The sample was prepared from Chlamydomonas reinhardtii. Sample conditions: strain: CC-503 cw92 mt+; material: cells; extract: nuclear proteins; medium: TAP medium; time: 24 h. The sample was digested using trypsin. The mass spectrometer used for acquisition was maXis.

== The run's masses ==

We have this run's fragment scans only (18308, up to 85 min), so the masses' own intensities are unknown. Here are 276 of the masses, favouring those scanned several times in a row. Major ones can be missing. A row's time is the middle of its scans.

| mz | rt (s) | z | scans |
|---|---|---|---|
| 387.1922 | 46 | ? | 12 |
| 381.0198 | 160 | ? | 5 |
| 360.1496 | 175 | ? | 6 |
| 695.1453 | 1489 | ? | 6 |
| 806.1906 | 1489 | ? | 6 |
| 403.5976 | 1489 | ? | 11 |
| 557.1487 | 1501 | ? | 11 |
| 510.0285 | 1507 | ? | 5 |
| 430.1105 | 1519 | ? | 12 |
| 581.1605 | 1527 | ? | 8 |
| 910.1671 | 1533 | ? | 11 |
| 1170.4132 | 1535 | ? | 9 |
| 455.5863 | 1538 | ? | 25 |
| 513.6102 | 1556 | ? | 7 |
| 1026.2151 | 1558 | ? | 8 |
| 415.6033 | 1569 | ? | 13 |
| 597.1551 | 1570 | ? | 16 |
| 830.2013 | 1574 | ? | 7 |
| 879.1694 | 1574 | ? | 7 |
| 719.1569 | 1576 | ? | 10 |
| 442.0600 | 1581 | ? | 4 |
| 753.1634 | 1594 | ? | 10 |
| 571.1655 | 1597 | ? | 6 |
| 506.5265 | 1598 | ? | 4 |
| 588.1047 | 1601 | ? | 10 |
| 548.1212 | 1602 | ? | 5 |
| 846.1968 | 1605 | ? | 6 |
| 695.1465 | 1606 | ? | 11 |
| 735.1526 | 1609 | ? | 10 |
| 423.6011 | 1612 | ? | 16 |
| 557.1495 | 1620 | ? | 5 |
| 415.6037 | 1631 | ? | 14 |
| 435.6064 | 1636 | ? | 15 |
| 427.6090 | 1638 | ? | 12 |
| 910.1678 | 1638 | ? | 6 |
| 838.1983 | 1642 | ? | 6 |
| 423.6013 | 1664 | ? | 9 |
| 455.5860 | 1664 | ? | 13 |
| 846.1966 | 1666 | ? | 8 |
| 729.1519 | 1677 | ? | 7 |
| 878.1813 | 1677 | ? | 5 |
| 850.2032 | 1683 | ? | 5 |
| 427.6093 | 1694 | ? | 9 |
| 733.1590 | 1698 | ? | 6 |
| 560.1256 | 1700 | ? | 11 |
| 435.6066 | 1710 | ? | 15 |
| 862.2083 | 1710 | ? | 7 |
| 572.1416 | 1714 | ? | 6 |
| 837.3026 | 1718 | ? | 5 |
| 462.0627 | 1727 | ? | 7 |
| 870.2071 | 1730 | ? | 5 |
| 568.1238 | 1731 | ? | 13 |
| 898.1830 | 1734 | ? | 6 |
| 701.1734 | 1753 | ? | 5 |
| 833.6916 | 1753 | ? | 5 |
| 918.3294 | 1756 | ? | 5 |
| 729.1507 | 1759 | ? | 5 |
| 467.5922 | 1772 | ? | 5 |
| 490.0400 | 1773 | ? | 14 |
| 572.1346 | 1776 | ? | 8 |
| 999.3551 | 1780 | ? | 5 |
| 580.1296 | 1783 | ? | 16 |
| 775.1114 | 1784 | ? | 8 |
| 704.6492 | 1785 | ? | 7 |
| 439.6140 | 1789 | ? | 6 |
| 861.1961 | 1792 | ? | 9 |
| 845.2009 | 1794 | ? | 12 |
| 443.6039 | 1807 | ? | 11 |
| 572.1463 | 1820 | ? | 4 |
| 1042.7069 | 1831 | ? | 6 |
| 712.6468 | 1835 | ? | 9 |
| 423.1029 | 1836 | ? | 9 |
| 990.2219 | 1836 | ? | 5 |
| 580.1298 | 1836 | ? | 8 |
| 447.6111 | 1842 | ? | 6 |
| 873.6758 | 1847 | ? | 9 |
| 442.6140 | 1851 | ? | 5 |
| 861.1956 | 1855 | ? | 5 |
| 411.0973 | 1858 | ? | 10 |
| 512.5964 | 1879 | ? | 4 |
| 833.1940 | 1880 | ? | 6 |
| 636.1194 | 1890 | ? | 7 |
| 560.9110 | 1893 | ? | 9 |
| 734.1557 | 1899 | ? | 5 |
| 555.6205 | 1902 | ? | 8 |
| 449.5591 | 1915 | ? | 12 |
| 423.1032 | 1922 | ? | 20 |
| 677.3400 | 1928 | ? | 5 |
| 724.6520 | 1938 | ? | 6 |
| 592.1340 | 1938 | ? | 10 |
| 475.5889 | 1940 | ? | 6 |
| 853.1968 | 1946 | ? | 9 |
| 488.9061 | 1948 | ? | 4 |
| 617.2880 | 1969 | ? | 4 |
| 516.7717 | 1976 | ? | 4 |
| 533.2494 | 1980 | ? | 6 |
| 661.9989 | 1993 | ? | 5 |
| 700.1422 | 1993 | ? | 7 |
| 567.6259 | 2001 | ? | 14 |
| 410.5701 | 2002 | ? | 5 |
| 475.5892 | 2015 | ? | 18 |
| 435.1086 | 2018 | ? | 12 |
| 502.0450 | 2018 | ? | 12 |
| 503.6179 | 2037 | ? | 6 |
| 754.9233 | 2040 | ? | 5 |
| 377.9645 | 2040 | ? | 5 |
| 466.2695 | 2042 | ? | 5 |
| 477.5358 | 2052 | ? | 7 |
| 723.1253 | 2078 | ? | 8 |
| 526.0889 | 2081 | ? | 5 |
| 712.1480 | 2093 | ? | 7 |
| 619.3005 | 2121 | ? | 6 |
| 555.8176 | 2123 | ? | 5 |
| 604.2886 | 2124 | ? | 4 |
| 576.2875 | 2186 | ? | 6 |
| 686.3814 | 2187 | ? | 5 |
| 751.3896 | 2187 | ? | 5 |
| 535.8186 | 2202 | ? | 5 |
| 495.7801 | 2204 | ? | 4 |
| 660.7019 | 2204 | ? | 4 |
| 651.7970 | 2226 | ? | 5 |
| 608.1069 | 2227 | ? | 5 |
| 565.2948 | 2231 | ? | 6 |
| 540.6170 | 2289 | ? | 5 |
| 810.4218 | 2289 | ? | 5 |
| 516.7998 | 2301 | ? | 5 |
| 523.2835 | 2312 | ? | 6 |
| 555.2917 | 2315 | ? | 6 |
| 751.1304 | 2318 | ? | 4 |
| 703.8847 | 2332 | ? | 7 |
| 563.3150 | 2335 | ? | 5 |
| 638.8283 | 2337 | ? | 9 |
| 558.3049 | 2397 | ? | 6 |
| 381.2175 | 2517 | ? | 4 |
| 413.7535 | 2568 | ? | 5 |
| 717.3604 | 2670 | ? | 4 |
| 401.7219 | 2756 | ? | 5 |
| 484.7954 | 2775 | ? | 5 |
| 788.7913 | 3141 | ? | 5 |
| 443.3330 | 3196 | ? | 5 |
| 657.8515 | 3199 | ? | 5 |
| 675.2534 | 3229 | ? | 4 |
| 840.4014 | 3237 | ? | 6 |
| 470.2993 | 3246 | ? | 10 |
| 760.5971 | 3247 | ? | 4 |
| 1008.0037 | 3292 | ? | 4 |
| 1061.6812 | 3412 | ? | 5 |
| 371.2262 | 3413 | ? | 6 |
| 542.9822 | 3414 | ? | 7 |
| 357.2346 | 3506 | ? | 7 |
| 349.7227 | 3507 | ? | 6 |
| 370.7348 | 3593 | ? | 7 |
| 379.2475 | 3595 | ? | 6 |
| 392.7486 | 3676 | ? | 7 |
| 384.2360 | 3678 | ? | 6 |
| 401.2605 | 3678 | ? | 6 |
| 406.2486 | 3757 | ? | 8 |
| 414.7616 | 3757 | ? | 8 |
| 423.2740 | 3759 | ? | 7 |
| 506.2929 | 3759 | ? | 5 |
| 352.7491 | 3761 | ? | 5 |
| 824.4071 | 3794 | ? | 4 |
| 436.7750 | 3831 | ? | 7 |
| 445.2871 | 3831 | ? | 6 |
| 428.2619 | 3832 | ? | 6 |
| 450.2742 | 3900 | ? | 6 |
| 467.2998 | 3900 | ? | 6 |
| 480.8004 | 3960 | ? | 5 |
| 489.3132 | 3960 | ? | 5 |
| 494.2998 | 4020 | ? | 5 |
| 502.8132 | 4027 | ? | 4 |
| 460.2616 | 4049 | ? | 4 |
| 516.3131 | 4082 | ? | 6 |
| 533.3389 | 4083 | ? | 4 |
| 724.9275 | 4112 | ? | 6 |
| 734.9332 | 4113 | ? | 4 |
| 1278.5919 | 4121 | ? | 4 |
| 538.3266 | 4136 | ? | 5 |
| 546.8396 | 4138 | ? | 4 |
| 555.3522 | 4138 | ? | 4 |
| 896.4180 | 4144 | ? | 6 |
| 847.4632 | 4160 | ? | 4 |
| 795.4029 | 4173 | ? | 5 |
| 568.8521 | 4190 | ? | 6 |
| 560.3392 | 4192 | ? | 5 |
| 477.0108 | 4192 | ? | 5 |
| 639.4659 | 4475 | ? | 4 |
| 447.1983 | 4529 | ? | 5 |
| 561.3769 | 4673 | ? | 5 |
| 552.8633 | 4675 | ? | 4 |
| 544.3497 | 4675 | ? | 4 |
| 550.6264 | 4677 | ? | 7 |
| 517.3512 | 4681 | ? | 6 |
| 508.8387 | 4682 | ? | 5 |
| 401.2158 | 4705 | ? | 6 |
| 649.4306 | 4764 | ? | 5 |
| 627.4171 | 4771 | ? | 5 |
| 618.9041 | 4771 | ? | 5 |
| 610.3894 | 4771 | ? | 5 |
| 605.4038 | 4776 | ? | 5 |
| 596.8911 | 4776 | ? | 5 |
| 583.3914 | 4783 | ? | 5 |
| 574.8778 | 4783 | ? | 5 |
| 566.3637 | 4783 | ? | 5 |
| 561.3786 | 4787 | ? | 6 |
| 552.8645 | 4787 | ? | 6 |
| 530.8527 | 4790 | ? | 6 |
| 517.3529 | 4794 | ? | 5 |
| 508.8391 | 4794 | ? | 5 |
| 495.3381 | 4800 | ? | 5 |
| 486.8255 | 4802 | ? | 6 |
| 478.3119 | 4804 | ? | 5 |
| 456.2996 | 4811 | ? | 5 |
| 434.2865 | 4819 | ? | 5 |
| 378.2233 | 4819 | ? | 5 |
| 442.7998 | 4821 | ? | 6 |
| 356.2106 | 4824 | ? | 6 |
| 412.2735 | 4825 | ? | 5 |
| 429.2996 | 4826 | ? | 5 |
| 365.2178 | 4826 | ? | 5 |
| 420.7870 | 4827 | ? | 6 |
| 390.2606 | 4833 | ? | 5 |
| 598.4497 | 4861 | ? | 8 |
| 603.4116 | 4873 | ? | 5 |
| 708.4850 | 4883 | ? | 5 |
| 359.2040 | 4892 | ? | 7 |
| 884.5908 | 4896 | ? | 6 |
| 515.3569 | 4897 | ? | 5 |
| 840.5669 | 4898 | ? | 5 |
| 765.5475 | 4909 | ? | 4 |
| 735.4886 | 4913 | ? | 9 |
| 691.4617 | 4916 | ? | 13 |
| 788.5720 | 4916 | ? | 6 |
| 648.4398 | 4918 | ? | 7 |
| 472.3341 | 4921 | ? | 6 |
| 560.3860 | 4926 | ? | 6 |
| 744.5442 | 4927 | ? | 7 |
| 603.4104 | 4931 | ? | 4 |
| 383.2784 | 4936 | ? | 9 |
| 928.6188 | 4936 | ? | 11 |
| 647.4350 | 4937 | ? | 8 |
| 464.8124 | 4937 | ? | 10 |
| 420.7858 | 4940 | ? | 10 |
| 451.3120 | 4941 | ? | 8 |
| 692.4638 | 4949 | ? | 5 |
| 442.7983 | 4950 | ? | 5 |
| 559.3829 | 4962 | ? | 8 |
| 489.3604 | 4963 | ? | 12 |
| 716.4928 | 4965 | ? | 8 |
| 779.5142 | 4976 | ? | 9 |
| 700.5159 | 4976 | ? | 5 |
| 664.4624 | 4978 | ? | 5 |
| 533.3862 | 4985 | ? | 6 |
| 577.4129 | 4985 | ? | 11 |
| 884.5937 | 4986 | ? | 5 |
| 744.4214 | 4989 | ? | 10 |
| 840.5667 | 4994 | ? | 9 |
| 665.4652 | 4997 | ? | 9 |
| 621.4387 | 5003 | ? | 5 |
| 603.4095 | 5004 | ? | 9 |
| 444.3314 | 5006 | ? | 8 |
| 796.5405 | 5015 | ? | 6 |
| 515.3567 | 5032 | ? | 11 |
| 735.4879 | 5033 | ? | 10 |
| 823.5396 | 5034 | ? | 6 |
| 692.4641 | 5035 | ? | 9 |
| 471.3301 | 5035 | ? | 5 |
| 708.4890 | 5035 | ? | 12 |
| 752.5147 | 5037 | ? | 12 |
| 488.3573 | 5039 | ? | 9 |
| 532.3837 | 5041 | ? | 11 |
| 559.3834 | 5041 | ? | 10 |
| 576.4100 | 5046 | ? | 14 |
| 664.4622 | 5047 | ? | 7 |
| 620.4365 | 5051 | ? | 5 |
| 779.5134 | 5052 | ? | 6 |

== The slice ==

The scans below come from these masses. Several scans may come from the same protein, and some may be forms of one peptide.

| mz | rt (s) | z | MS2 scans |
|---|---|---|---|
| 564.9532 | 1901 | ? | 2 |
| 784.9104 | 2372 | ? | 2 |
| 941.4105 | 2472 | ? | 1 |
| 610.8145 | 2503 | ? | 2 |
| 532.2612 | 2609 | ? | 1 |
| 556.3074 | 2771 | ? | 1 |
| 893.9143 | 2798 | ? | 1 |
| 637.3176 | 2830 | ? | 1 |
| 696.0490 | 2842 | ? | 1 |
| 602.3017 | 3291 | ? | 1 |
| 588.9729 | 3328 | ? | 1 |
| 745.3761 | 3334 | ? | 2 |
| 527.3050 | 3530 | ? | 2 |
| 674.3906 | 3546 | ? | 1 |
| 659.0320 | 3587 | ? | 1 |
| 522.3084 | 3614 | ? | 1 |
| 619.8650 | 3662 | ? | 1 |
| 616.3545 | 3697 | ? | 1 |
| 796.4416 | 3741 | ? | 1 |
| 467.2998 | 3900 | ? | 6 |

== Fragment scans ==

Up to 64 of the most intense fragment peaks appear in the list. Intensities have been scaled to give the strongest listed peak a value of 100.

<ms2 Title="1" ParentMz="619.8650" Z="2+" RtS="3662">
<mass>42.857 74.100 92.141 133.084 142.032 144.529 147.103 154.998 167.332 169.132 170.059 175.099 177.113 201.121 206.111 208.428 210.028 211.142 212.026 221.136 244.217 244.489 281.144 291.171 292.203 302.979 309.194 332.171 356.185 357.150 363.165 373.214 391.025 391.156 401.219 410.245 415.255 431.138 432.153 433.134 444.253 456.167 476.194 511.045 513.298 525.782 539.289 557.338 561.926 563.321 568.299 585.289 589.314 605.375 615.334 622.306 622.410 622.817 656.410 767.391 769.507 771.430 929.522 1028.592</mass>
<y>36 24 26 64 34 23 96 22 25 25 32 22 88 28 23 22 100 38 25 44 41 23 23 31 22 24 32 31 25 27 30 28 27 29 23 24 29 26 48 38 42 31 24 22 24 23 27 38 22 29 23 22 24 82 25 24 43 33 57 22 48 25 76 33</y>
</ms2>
Suggested sequence: LPVC(cam)IVLAPTR
P(correct): 0.99
Peaks accounted for: y(3) = 373.21, y(4) = 444.25, y(5) = 557.34, y(6) = 656.41, y(7) = 769.51, y(8) = 929.52, y(9) = 1028.59, y(10)++ = 563.32, b(2) = 211.14, y(3)-NH3 = 356.19, b(3)-H2O = 292.20

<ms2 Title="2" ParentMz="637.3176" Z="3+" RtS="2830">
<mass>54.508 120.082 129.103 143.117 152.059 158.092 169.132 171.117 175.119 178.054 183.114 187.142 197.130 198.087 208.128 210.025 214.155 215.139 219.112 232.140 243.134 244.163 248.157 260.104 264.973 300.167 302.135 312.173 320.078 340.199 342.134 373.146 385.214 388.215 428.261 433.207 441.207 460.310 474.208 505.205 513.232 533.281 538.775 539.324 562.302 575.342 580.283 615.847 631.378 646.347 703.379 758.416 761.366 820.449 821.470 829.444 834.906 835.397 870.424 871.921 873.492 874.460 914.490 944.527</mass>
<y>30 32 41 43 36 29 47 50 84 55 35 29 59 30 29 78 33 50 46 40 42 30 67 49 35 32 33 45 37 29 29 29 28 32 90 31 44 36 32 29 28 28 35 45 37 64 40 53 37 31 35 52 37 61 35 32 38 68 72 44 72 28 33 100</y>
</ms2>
Suggested sequence: AVAFGQNFRNPQYANGR
P(correct): 0.90
Peaks accounted for: y(1) = 175.12, y(2) = 232.14, y(5) = 580.28, y(13)++ = 761.37, y(14)++ = 834.91, y(15)++ = 870.42, b(8) = 835.40, y(1)-NH3 = 158.09, a(2) = 143.12, a(3) = 214.16, immonium F = 120.08

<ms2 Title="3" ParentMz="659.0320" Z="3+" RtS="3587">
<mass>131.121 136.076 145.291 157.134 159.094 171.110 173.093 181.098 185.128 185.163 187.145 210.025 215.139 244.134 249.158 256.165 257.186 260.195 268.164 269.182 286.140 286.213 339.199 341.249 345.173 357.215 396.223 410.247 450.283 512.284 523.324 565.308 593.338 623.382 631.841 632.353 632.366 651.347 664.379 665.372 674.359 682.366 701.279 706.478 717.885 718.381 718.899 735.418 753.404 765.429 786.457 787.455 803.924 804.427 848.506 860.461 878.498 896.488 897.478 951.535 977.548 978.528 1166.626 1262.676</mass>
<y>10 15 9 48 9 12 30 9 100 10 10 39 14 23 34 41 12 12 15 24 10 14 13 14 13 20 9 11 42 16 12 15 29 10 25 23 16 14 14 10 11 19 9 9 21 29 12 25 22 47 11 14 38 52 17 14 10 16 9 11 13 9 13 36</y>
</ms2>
Suggested sequence: LAAITAATPTSELGLDRFK
P(correct): 0.99
Peaks accounted for: y(3) = 450.28, y(4) = 565.31, y(6) = 735.42, y(7) = 848.51, y(8) = 977.55, y(11) = 1262.68, y(11)++ = 631.84, y(12)++ = 682.37, y(13)++ = 717.89, y(14)++ = 753.40, y(15)++ = 803.92, y(16)++ = 860.46, b(2) = 185.13, b(3) = 256.17, y(6)-NH3 = 718.38, b(6)-H2O = 523.32, a(2) = 157.13, int. TA = 173.09, int. IT-CO = 187.15, int. IT = 215.14, int. PTS = 286.14, int. AAIT = 357.22, y(15)++ isotope = 804.43

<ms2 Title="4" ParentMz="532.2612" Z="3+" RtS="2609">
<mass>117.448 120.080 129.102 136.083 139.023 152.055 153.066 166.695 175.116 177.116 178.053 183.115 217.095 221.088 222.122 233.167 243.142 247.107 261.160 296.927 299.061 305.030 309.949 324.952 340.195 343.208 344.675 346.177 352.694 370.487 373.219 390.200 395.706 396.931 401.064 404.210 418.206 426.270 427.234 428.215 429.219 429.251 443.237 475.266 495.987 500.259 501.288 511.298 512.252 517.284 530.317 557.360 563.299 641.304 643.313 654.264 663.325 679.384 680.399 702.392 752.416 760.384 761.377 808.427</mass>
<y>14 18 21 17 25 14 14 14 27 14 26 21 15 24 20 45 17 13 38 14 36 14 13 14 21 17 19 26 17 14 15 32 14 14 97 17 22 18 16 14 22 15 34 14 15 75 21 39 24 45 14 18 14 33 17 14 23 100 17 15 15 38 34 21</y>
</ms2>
Suggested sequence: FLDHQPPPYGPGGGR
P(correct): 0.99
Peaks accounted for: y(1) = 175.12, y(4) = 346.18, y(5) = 443.24, y(5)++ = 222.12, y(6) = 500.26, y(7) = 663.33, y(8) = 760.38, y(9)++ = 429.22, b(2) = 261.16, b(5) = 641.30, b(7)++ = 418.21, a(2) = 233.17, int. PPPYG = 512.25, immonium F = 120.08

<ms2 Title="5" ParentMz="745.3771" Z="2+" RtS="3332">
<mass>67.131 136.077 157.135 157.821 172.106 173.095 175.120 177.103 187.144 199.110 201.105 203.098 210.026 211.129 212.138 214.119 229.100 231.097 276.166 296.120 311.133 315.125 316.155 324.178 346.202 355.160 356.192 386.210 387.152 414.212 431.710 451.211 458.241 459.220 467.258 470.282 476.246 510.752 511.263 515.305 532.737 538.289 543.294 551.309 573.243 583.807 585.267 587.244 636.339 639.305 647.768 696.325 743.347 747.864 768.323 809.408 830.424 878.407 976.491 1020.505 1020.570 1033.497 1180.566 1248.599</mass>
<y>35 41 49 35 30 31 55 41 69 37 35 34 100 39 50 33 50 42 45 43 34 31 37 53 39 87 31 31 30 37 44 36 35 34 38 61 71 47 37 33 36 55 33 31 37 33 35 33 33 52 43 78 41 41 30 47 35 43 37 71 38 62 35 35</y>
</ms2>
Suggested sequence: GALPMPNIGYGSNAK
P(correct): 0.90
Peaks accounted for: y(5) = 476.25, y(6) = 639.31, y(7) = 696.33, y(8) = 809.41, y(10) = 1020.51, y(10)++ = 510.75, y(12) = 1248.60, y(5)-NH3 = 459.22, immonium Y = 136.08

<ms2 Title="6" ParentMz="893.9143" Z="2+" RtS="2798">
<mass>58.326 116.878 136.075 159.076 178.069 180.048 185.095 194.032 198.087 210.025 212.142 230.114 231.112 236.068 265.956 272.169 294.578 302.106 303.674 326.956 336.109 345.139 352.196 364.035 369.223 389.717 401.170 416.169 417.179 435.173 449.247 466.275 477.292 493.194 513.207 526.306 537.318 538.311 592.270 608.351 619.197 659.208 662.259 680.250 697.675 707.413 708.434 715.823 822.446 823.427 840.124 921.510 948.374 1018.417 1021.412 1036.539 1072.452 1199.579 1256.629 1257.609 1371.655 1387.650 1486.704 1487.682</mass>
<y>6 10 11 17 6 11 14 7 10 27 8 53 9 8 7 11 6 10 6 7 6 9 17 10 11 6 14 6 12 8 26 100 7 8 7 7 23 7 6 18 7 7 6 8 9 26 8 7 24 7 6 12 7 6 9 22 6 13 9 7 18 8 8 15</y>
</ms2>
Suggested sequence: SAAADDGYDVDVAAPPPR
P(correct): 0.99
Peaks accounted for: y(2) = 272.17, y(3) = 369.22, y(4) = 466.28, y(5) = 537.32, y(6) = 608.35, y(7) = 707.41, y(8) = 822.45, y(9) = 921.51, y(10) = 1036.54, y(12) = 1256.63, y(13) = 1371.66, y(14) = 1486.70, b(2) = 159.08, b(3) = 230.11, y(3)-NH3 = 352.20, y(4)-NH3 = 449.25, int. YDVD = 493.19, immonium Y = 136.08

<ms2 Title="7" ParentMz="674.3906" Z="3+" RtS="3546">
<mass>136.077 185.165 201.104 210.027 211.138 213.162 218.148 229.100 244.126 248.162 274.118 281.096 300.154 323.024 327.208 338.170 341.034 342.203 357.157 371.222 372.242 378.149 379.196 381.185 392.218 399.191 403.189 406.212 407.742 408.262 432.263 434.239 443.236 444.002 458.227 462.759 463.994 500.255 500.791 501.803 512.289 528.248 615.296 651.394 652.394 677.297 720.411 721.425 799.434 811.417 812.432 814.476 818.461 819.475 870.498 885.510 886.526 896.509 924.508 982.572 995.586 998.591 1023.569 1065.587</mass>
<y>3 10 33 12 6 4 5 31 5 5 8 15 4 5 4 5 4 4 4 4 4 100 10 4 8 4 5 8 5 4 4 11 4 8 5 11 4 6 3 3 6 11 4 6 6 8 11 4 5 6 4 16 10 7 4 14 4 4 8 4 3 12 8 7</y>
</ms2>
Suggested sequence: GAGRLPVC(cam)IVLAPTRELAK
P(correct): 0.90
Peaks accounted for: y(2) = 218.15, y(7) = 814.48, y(7)++ = 407.74, y(8) = 885.51, y(9) = 998.59, y(18)++ = 982.57, b(7) = 651.39, b(8) = 811.42, b(8)++ = 406.21, b(9) = 924.51, b(9)++ = 462.76, b(10) = 1023.57, b(10)++ = 512.29, a(9) = 896.51

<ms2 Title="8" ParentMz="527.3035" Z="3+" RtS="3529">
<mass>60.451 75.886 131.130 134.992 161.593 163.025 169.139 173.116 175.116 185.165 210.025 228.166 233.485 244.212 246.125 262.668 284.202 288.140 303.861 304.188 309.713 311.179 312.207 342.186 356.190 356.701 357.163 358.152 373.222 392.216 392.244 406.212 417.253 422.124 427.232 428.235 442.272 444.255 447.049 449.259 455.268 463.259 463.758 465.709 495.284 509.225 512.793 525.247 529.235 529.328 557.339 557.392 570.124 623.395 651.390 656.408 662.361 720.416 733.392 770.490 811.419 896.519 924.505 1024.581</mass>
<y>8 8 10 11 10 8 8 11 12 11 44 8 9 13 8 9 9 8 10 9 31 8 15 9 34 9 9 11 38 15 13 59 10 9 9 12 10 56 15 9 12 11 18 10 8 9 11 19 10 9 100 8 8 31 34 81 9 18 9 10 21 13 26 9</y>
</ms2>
Against scan 1, the neutral mass is about 341.17 Da heavier. Shared peaks include that scan's y(3), y(4), y(5) and y(6).
Suggested sequence: GAGRLPVC(cam)IVLAPTR
P(correct): 0.99
Peaks accounted for: y(1) = 175.12, y(3) = 373.22, y(4) = 444.26, y(5) = 557.34, y(6) = 656.41, b(4) = 342.19, b(5) = 455.27, b(7) = 651.39, b(8) = 811.42, b(8)++ = 406.21, b(9) = 924.51, y(3)-NH3 = 356.19, y(4)-NH3 = 427.23, a(7) = 623.40

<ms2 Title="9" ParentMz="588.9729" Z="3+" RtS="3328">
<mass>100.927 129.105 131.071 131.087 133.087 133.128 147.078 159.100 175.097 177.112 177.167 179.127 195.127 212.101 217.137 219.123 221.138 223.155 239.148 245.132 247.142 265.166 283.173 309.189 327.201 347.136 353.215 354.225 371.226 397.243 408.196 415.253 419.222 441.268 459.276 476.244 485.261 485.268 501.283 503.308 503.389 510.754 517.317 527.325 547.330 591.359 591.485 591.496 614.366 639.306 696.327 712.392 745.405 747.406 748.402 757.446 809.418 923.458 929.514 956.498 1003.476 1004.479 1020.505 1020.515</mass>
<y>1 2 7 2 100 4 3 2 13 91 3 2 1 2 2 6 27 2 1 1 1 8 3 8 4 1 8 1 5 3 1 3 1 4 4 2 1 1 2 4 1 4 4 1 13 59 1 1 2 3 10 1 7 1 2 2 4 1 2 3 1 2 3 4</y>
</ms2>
Against scan 5, this peptide measures about 275.16 Da heavier. Recurring here: scan 5's y(5), y(6), y(7), y(8), y(10) and y(10)++.
Suggested sequence: FKGALPMPNIGYGSNAK
P(correct): 0.90
Peaks accounted for: y(4) = 419.22, y(5) = 476.24, y(6) = 639.31, y(7) = 696.33, y(8) = 809.42, y(9) = 923.46, y(10) = 1020.52, y(10)++ = 510.75, b(5) = 517.32, b(6) = 614.37, b(7) = 745.41, b(9) = 956.50, y(10)-NH3 = 1003.48

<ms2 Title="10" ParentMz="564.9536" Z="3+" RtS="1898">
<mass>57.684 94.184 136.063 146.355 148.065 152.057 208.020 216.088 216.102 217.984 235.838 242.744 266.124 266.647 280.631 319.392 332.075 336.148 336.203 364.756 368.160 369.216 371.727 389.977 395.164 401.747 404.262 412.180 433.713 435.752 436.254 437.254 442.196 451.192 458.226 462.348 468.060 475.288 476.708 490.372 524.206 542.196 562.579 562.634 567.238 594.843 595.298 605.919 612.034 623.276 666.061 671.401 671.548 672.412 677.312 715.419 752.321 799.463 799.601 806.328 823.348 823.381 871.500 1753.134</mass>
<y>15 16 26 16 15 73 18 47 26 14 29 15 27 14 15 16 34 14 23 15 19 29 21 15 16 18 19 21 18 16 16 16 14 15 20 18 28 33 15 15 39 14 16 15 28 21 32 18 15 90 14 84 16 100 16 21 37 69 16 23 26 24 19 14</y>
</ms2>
Suggested sequence: HQEEVEAAGAPVAEKK
P(correct): 0.99
Peaks accounted for: y(4) = 475.29, y(6) = 671.40, y(6)++ = 336.20, y(7)++ = 371.73, y(8) = 799.46, y(9)++ = 435.75, b(2) = 266.12, b(3) = 395.16, b(4) = 524.21, b(5) = 623.28, b(6) = 752.32, b(7) = 823.35, b(7)++ = 412.18, b(7)-NH3 = 806.33, y(9)++ isotope = 436.25

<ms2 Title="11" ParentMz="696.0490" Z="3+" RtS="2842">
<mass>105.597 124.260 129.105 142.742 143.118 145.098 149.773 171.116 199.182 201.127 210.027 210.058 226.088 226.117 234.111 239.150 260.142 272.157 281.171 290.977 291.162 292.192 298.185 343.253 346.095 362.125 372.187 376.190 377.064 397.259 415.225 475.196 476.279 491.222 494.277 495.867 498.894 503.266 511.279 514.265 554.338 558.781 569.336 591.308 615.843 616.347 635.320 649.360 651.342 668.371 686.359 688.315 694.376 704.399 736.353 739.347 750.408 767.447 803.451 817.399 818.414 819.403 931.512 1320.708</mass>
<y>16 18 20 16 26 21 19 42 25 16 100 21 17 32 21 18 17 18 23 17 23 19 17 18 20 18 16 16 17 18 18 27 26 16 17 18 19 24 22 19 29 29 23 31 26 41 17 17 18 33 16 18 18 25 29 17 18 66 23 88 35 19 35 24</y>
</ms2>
Suggested sequence: KQSPINVPQYQVLDGKGSK
P(correct): 0.99
Peaks accounted for: y(3) = 291.16, y(5) = 476.28, y(6) = 591.31, y(7) = 704.40, y(8) = 803.45, y(9) = 931.51, b(5) = 554.34, b(6) = 668.37, b(7) = 767.45, y(4)-H2O++ = 201.13, b(2)-H2O = 239.15, b(6)-NH3 = 651.34, b(7)-NH3 = 750.41

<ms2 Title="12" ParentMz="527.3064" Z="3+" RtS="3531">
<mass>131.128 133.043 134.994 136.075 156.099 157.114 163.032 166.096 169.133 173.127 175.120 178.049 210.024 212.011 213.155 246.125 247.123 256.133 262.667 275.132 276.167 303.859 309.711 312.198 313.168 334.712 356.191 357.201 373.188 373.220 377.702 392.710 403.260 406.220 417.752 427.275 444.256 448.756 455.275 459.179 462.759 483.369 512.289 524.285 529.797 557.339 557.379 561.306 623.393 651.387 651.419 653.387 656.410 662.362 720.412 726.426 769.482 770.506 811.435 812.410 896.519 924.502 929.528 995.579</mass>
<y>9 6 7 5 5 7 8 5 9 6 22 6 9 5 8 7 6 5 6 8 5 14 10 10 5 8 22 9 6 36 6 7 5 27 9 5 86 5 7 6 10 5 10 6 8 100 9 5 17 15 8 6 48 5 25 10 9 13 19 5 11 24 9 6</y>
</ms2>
The same precursor as scan 8 and at about the same time. Shared peaks include that scan's b(8), b(8)++, b(9), y(1), y(3), y(4), y(5) and y(6).
Suggested sequence: GAGRLPVC(cam)IVLAPTR
P(correct): 0.99
Peaks accounted for: y(1) = 175.12, y(2) = 276.17, y(3) = 373.22, y(4) = 444.26, y(5) = 557.34, y(6) = 656.41, y(7) = 769.48, y(8) = 929.53, y(13)++ = 726.43, b(5) = 455.28, b(7) = 651.39, b(8) = 811.44, b(8)++ = 406.22, b(9) = 924.50, b(9)++ = 462.76, b(10)++ = 512.29, y(3)-NH3 = 356.19, a(5) = 427.28, a(9) = 896.52, int. VC(cam)I = 373.19, immonium C(cam) = 133.04

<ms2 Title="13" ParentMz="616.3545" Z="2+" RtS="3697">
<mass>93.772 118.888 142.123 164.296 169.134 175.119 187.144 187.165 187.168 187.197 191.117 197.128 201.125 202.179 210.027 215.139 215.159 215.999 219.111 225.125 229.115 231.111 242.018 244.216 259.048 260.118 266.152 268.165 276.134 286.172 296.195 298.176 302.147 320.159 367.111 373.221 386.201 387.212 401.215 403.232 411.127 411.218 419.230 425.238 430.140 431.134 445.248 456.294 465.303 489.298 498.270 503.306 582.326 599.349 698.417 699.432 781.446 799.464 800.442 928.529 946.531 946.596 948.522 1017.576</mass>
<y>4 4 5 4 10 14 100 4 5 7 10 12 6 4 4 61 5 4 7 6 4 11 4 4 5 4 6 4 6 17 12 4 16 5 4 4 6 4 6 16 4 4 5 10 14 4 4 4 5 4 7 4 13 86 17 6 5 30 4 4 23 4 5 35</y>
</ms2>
Suggested sequence: TLAFTVPVVER
P(correct): 0.99
Peaks accounted for: y(1) = 175.12, y(3) = 403.23, y(5) = 599.35, y(6) = 698.42, y(7) = 799.46, y(8) = 946.53, y(9) = 1017.58, b(2) = 215.14, b(3) = 286.17, y(3)-NH3 = 386.20, y(5)-NH3 = 582.33, y(8)-H2O = 928.53, b(2)-H2O = 197.13, b(3)-H2O = 268.17, a(2) = 187.14, int. AF-CO = 191.12, int. TV = 201.13, int. AF = 219.11, int. VE = 229.12, int. VPV = 296.20, int. TVP = 298.18, int. AFT-H2O = 302.15, int. AFT = 320.16, int. AFTV = 419.23, int. PVVE = 425.24

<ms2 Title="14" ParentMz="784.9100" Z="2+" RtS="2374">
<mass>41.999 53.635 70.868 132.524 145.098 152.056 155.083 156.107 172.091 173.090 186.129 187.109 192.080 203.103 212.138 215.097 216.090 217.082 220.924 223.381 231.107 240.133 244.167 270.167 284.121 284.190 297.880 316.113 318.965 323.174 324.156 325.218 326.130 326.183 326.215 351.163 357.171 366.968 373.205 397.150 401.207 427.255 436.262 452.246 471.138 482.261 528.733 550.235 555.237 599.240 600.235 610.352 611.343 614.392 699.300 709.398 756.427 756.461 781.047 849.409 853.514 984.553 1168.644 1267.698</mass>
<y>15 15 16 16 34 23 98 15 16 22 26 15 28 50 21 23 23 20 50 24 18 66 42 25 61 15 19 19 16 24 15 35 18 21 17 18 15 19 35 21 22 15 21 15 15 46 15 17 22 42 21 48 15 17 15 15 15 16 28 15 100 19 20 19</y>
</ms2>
Suggested sequence: ATEVDAEPAAIEKPK
P(correct): 0.99
Peaks accounted for: y(2) = 244.17, y(5) = 614.39, y(7) = 756.46, y(8) = 853.51, y(8)++ = 427.26, y(11) = 1168.64, y(12) = 1267.70, b(2) = 173.09, b(4) = 401.21, b(2)-H2O = 155.08, b(3)-H2O = 284.12, a(2) = 145.10, int. PAA = 240.13, int. DAE = 316.11, int. PAAIE = 482.26

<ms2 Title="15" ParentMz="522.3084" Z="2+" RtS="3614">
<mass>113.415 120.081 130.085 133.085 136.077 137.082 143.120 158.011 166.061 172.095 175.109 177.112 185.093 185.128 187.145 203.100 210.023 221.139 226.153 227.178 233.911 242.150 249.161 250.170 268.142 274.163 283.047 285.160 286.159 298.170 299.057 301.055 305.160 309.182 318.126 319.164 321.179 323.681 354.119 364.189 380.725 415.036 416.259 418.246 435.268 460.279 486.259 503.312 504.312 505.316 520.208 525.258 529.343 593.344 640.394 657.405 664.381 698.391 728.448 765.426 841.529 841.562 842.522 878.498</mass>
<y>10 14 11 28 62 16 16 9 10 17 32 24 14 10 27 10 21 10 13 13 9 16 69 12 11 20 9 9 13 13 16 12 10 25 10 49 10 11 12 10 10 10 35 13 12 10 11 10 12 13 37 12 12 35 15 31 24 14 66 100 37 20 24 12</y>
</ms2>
Suggested sequence: TTLAQLLQR
P(correct): 0.90
Peaks accounted for: y(3) = 416.26, y(4) = 529.34, y(5) = 657.41, y(6) = 728.45, y(7) = 841.53, b(2) = 203.10, b(2)-H2O = 185.09, a(2) = 175.11

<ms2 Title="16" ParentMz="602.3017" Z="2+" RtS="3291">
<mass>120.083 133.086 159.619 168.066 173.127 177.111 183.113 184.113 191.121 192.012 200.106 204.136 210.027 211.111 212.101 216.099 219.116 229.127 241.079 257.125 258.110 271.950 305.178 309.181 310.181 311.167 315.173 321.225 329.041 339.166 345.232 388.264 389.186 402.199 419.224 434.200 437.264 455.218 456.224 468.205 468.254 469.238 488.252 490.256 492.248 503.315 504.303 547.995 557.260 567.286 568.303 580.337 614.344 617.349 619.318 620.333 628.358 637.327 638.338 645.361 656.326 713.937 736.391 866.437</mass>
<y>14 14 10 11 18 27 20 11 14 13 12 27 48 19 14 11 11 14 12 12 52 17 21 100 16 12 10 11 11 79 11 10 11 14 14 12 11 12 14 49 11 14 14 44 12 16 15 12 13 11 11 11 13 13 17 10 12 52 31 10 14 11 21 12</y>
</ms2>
Suggested sequence: (pyro)-QVQEVFANTGK
P(correct): 0.99
Peaks accounted for: y(2) = 204.14, y(3) = 305.18, y(4) = 419.22, y(5) = 490.26, y(6) = 637.33, y(7) = 736.39, b(2) = 211.11, b(3) = 339.17, b(4) = 468.21, b(5) = 567.29, y(4)-NH3 = 402.20, y(6)-H2O = 619.32, y(9)-H2O++ = 488.25, a(2) = 183.11, a(3) = 311.17, int. FANT = 434.20, immonium F = 120.08

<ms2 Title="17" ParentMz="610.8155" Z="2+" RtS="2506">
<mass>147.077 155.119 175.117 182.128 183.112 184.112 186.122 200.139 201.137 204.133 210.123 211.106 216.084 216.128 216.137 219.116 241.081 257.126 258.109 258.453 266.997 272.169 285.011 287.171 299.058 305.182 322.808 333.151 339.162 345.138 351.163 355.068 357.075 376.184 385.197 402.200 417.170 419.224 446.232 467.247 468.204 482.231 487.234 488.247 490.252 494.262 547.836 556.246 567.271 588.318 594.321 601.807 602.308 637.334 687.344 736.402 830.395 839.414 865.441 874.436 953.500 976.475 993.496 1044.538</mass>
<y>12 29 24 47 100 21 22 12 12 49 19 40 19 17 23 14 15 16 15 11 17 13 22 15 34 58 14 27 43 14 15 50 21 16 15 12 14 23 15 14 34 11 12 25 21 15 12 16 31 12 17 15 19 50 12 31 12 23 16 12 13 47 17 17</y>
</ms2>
Against scan 16, this peptide measures about 17.03 Da heavier. Recurring here: scan 16's y(2), y(3), y(4), y(6) and y(7).
Suggested sequence: QVQEVFANTGK
P(correct): 0.99
Peaks accounted for: y(2) = 204.13, y(3) = 305.18, y(4) = 419.22, y(6) = 637.33, y(7) = 736.40, y(8) = 865.44, y(9) = 993.50, y(2)-H2O = 186.12, y(3)-H2O = 287.17, y(4)-NH3 = 402.20, y(9)-NH3 = 976.48, y(9)-H2O++ = 488.25, b(2)-H2O = 210.12, b(2)-NH3 = 211.11, b(3)-NH3 = 339.16, b(4)-NH3 = 468.20, b(5)-NH3 = 567.27, a(2) = 200.14, precursor-H2O++ = 601.81, precursor-NH3++ = 602.31, int. EVF = 376.18

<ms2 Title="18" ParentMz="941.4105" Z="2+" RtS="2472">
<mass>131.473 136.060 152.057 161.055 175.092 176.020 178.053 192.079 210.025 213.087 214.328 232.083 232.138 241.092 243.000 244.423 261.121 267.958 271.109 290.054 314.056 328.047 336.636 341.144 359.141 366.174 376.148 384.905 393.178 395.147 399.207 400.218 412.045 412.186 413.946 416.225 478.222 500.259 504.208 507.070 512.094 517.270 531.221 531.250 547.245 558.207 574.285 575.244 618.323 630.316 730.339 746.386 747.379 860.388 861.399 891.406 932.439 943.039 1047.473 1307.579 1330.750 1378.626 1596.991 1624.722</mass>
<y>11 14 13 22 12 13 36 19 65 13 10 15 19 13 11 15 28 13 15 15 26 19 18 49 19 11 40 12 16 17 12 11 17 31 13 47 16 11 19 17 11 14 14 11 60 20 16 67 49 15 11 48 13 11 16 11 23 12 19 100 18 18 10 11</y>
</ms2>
Suggested sequence: YPDQAPYDADQTTPSGR
P(correct): 0.99
Peaks accounted for: y(2) = 232.14, y(4) = 416.23, y(5) = 517.27, y(6) = 618.32, y(7) = 746.39, y(8) = 861.40, y(9) = 932.44, y(10) = 1047.47, y(12) = 1307.58, y(13) = 1378.63, b(2) = 261.12, b(3) = 376.15, b(4) = 504.21, b(5) = 575.24, a(5) = 547.25, int. PDQ = 341.14

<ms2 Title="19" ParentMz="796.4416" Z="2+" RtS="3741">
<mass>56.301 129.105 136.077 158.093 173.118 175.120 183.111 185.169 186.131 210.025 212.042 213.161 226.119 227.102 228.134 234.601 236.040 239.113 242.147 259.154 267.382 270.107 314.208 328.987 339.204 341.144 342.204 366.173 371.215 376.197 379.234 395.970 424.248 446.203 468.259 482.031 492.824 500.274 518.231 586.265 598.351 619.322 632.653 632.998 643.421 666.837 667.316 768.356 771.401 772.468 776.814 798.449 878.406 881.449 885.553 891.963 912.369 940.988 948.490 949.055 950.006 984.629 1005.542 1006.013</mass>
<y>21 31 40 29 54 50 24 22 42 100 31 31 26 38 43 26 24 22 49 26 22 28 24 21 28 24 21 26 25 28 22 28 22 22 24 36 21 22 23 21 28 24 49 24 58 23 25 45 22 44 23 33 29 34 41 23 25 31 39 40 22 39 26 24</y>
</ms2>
Suggested sequence: AGLLKDLITSYGAGGR
P(correct): 0.85
Alternative assignments: other 0.15
Peaks accounted for: y(1) = 175.12, y(7) = 667.32, y(8) = 768.36, y(9) = 881.45, y(12)++ = 619.32, b(3) = 242.15, b(6) = 598.35, y(1)-NH3 = 158.09, immonium Y = 136.08

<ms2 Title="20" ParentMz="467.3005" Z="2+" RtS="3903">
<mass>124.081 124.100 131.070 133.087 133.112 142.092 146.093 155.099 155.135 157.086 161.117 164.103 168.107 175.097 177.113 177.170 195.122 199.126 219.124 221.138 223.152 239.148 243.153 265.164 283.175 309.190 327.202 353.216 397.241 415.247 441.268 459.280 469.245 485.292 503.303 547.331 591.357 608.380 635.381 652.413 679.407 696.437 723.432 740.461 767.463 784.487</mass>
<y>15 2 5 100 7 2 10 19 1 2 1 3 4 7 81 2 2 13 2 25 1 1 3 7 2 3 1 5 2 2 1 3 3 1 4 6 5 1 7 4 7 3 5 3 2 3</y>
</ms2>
Suggested sequence: no peptide assigned

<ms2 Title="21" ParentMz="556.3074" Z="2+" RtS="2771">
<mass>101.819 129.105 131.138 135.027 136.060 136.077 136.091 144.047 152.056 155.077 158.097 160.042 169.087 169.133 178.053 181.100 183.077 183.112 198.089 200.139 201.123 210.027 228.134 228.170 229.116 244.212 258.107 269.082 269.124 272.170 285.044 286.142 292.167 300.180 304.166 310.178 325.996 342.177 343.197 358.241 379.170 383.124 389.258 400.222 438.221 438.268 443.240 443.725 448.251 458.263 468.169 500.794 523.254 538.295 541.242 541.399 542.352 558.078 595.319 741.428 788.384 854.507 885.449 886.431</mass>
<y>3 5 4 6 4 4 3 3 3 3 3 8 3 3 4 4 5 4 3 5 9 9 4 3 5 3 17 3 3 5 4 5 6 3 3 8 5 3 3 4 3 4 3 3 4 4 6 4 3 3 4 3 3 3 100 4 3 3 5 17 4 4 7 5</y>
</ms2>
Suggested sequence: AADIGFVKYK
P(correct): 0.55
Alternative assignments: other 0.45
Peaks accounted for: y(2) = 310.18, y(3) = 438.27, y(6) = 741.43, y(7) = 854.51, b(3) = 258.11, immonium Y = 136.08

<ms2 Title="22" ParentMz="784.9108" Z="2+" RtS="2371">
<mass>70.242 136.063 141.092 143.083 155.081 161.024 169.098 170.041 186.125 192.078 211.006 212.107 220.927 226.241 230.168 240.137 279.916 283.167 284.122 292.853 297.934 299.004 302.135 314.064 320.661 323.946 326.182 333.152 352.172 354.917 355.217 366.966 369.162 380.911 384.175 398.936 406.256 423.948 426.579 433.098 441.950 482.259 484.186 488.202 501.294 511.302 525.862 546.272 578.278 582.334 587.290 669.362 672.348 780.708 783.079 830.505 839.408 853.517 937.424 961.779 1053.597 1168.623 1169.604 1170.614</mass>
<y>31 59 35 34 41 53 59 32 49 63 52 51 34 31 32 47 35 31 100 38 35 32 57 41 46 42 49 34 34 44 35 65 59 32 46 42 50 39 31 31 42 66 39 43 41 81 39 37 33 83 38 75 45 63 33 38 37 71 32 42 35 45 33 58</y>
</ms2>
Suggested sequence: ATEVDAEPAAIEKPK
P(correct): 0.90
Peaks accounted for: y(8) = 853.52, y(10) = 1053.60, y(11) = 1168.62, b(3) = 302.14, b(2)-H2O = 155.08, b(3)-H2O = 284.12, b(10)-H2O = 937.42

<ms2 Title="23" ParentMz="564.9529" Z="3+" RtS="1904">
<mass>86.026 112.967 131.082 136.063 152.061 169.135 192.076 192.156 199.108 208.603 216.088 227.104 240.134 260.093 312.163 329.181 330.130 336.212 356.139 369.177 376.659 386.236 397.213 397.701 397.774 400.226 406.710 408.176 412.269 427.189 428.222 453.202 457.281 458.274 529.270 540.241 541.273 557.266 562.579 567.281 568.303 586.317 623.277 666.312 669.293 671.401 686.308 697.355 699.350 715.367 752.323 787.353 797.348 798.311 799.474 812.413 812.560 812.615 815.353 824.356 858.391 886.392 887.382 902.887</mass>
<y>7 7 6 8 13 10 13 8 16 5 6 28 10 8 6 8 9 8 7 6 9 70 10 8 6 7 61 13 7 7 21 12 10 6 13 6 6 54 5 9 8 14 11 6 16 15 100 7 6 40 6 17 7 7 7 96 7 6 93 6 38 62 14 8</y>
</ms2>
Same precursor as scan 10 and at about the same time. Recurring here: scan 10's b(5), b(6), y(6), y(6)++ and y(8).
Suggested sequence: HQEEVEAAGAPVAEKK
P(correct): 0.85
Alternative assignments: other 0.15
Peaks accounted for: y(6) = 671.40, y(6)++ = 336.21, y(8) = 799.47, b(5) = 623.28, b(6) = 752.32, b(6)++ = 376.66, y(3)-H2O = 386.24, y(4)-H2O = 457.28

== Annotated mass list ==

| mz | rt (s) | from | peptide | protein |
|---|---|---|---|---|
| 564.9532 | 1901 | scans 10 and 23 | HQEEVEAAGAPVAEKK | RNA helicase (A8JGT1) |
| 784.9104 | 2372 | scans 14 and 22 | ATEVDAEPAAIEKPK | RNA helicase (A8JGT1) |
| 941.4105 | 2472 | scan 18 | YPDQAPYDADQTTPSGR | GYF domain-containing protein (A0A2K3CRK8) |
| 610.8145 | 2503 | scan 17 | QVQEVFANTGK | RNA helicase (A8JGT1) |
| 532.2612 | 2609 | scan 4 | FLDHQPPPYGPGGGR | GYF domain-containing protein (A0A2K3CRK8) |
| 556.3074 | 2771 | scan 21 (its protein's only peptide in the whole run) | AADIGFVKYK (uncertain) | Uncharacterized protein (A8JIE5), if the peptide is right (rests on one peptide) |
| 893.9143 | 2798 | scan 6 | SAAADDGYDVDVAAPPPR | GYF domain-containing protein (A0A2K3CRK8) |
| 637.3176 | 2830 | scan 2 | AVAFGQNFRNPQYANGR | CAH1 |
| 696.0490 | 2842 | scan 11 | KQSPINVPQYQVLDGKGSK | CAH1 |
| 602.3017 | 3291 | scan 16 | (pyro)-QVQEVFANTGK | RNA helicase (A8JGT1) |
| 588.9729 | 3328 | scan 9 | FKGALPMPNIGYGSNAK | Uncharacterized protein (A8J2G4) |
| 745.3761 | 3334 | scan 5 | GALPMPNIGYGSNAK | Uncharacterized protein (A8J2G4) |
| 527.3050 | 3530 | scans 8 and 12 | GAGRLPVC(cam)IVLAPTR | RNA helicase (A8JGT1) |
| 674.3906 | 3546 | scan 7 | GAGRLPVC(cam)IVLAPTRELAK | RNA helicase (A8JGT1) |
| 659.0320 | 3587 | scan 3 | LAAITAATPTSELGLDRFK | RNA helicase (A8JGT1) |
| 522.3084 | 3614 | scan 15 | TTLAQLLQR | GYF domain-containing protein (A0A2K3CRK8) |
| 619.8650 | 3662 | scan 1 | LPVC(cam)IVLAPTR | RNA helicase (A8JGT1) |
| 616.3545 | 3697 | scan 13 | TLAFTVPVVER | RNA helicase (A8JGT1) |
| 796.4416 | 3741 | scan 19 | AGLLKDLITSYGAGGR | RNA helicase (A8JGT1) |
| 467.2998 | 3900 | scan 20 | probably an ethoxylated polymer, one of a series 44.026 Da apart in neutral mass | - |

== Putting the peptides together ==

- Scans 1, 3, 7, 8, 10, 12, 13, 14, 16, 17, 19, 22 and 23: 9 peptides of RNA helicase (CHLRE_02g118300v5, A8JGT1). These scans cover residues 6-21, 39-53, 92-110, 155-165, 179-208 and 347-362 of its 737 residues.
- Scans 2 and 11: 2 peptides of Carbonic anhydrase 1 (CAH1, P20507). These scans cover residues 66-84 and 353-369 of its 377 residues.
- Scans 4, 6, 15 and 18: 4 peptides of GYF domain-containing protein (CHLRE_17g738850v5, A0A2K3CRK8). These scans cover residues 72-88, 437-454, 613-627 and 1039-1047 of its 1052 residues.
- Scans 5 and 9: 2 peptides of Uncharacterized protein (CHLRE_06g289550v5, A8J2G4). These scans cover residues 47-63 of its 133 residues.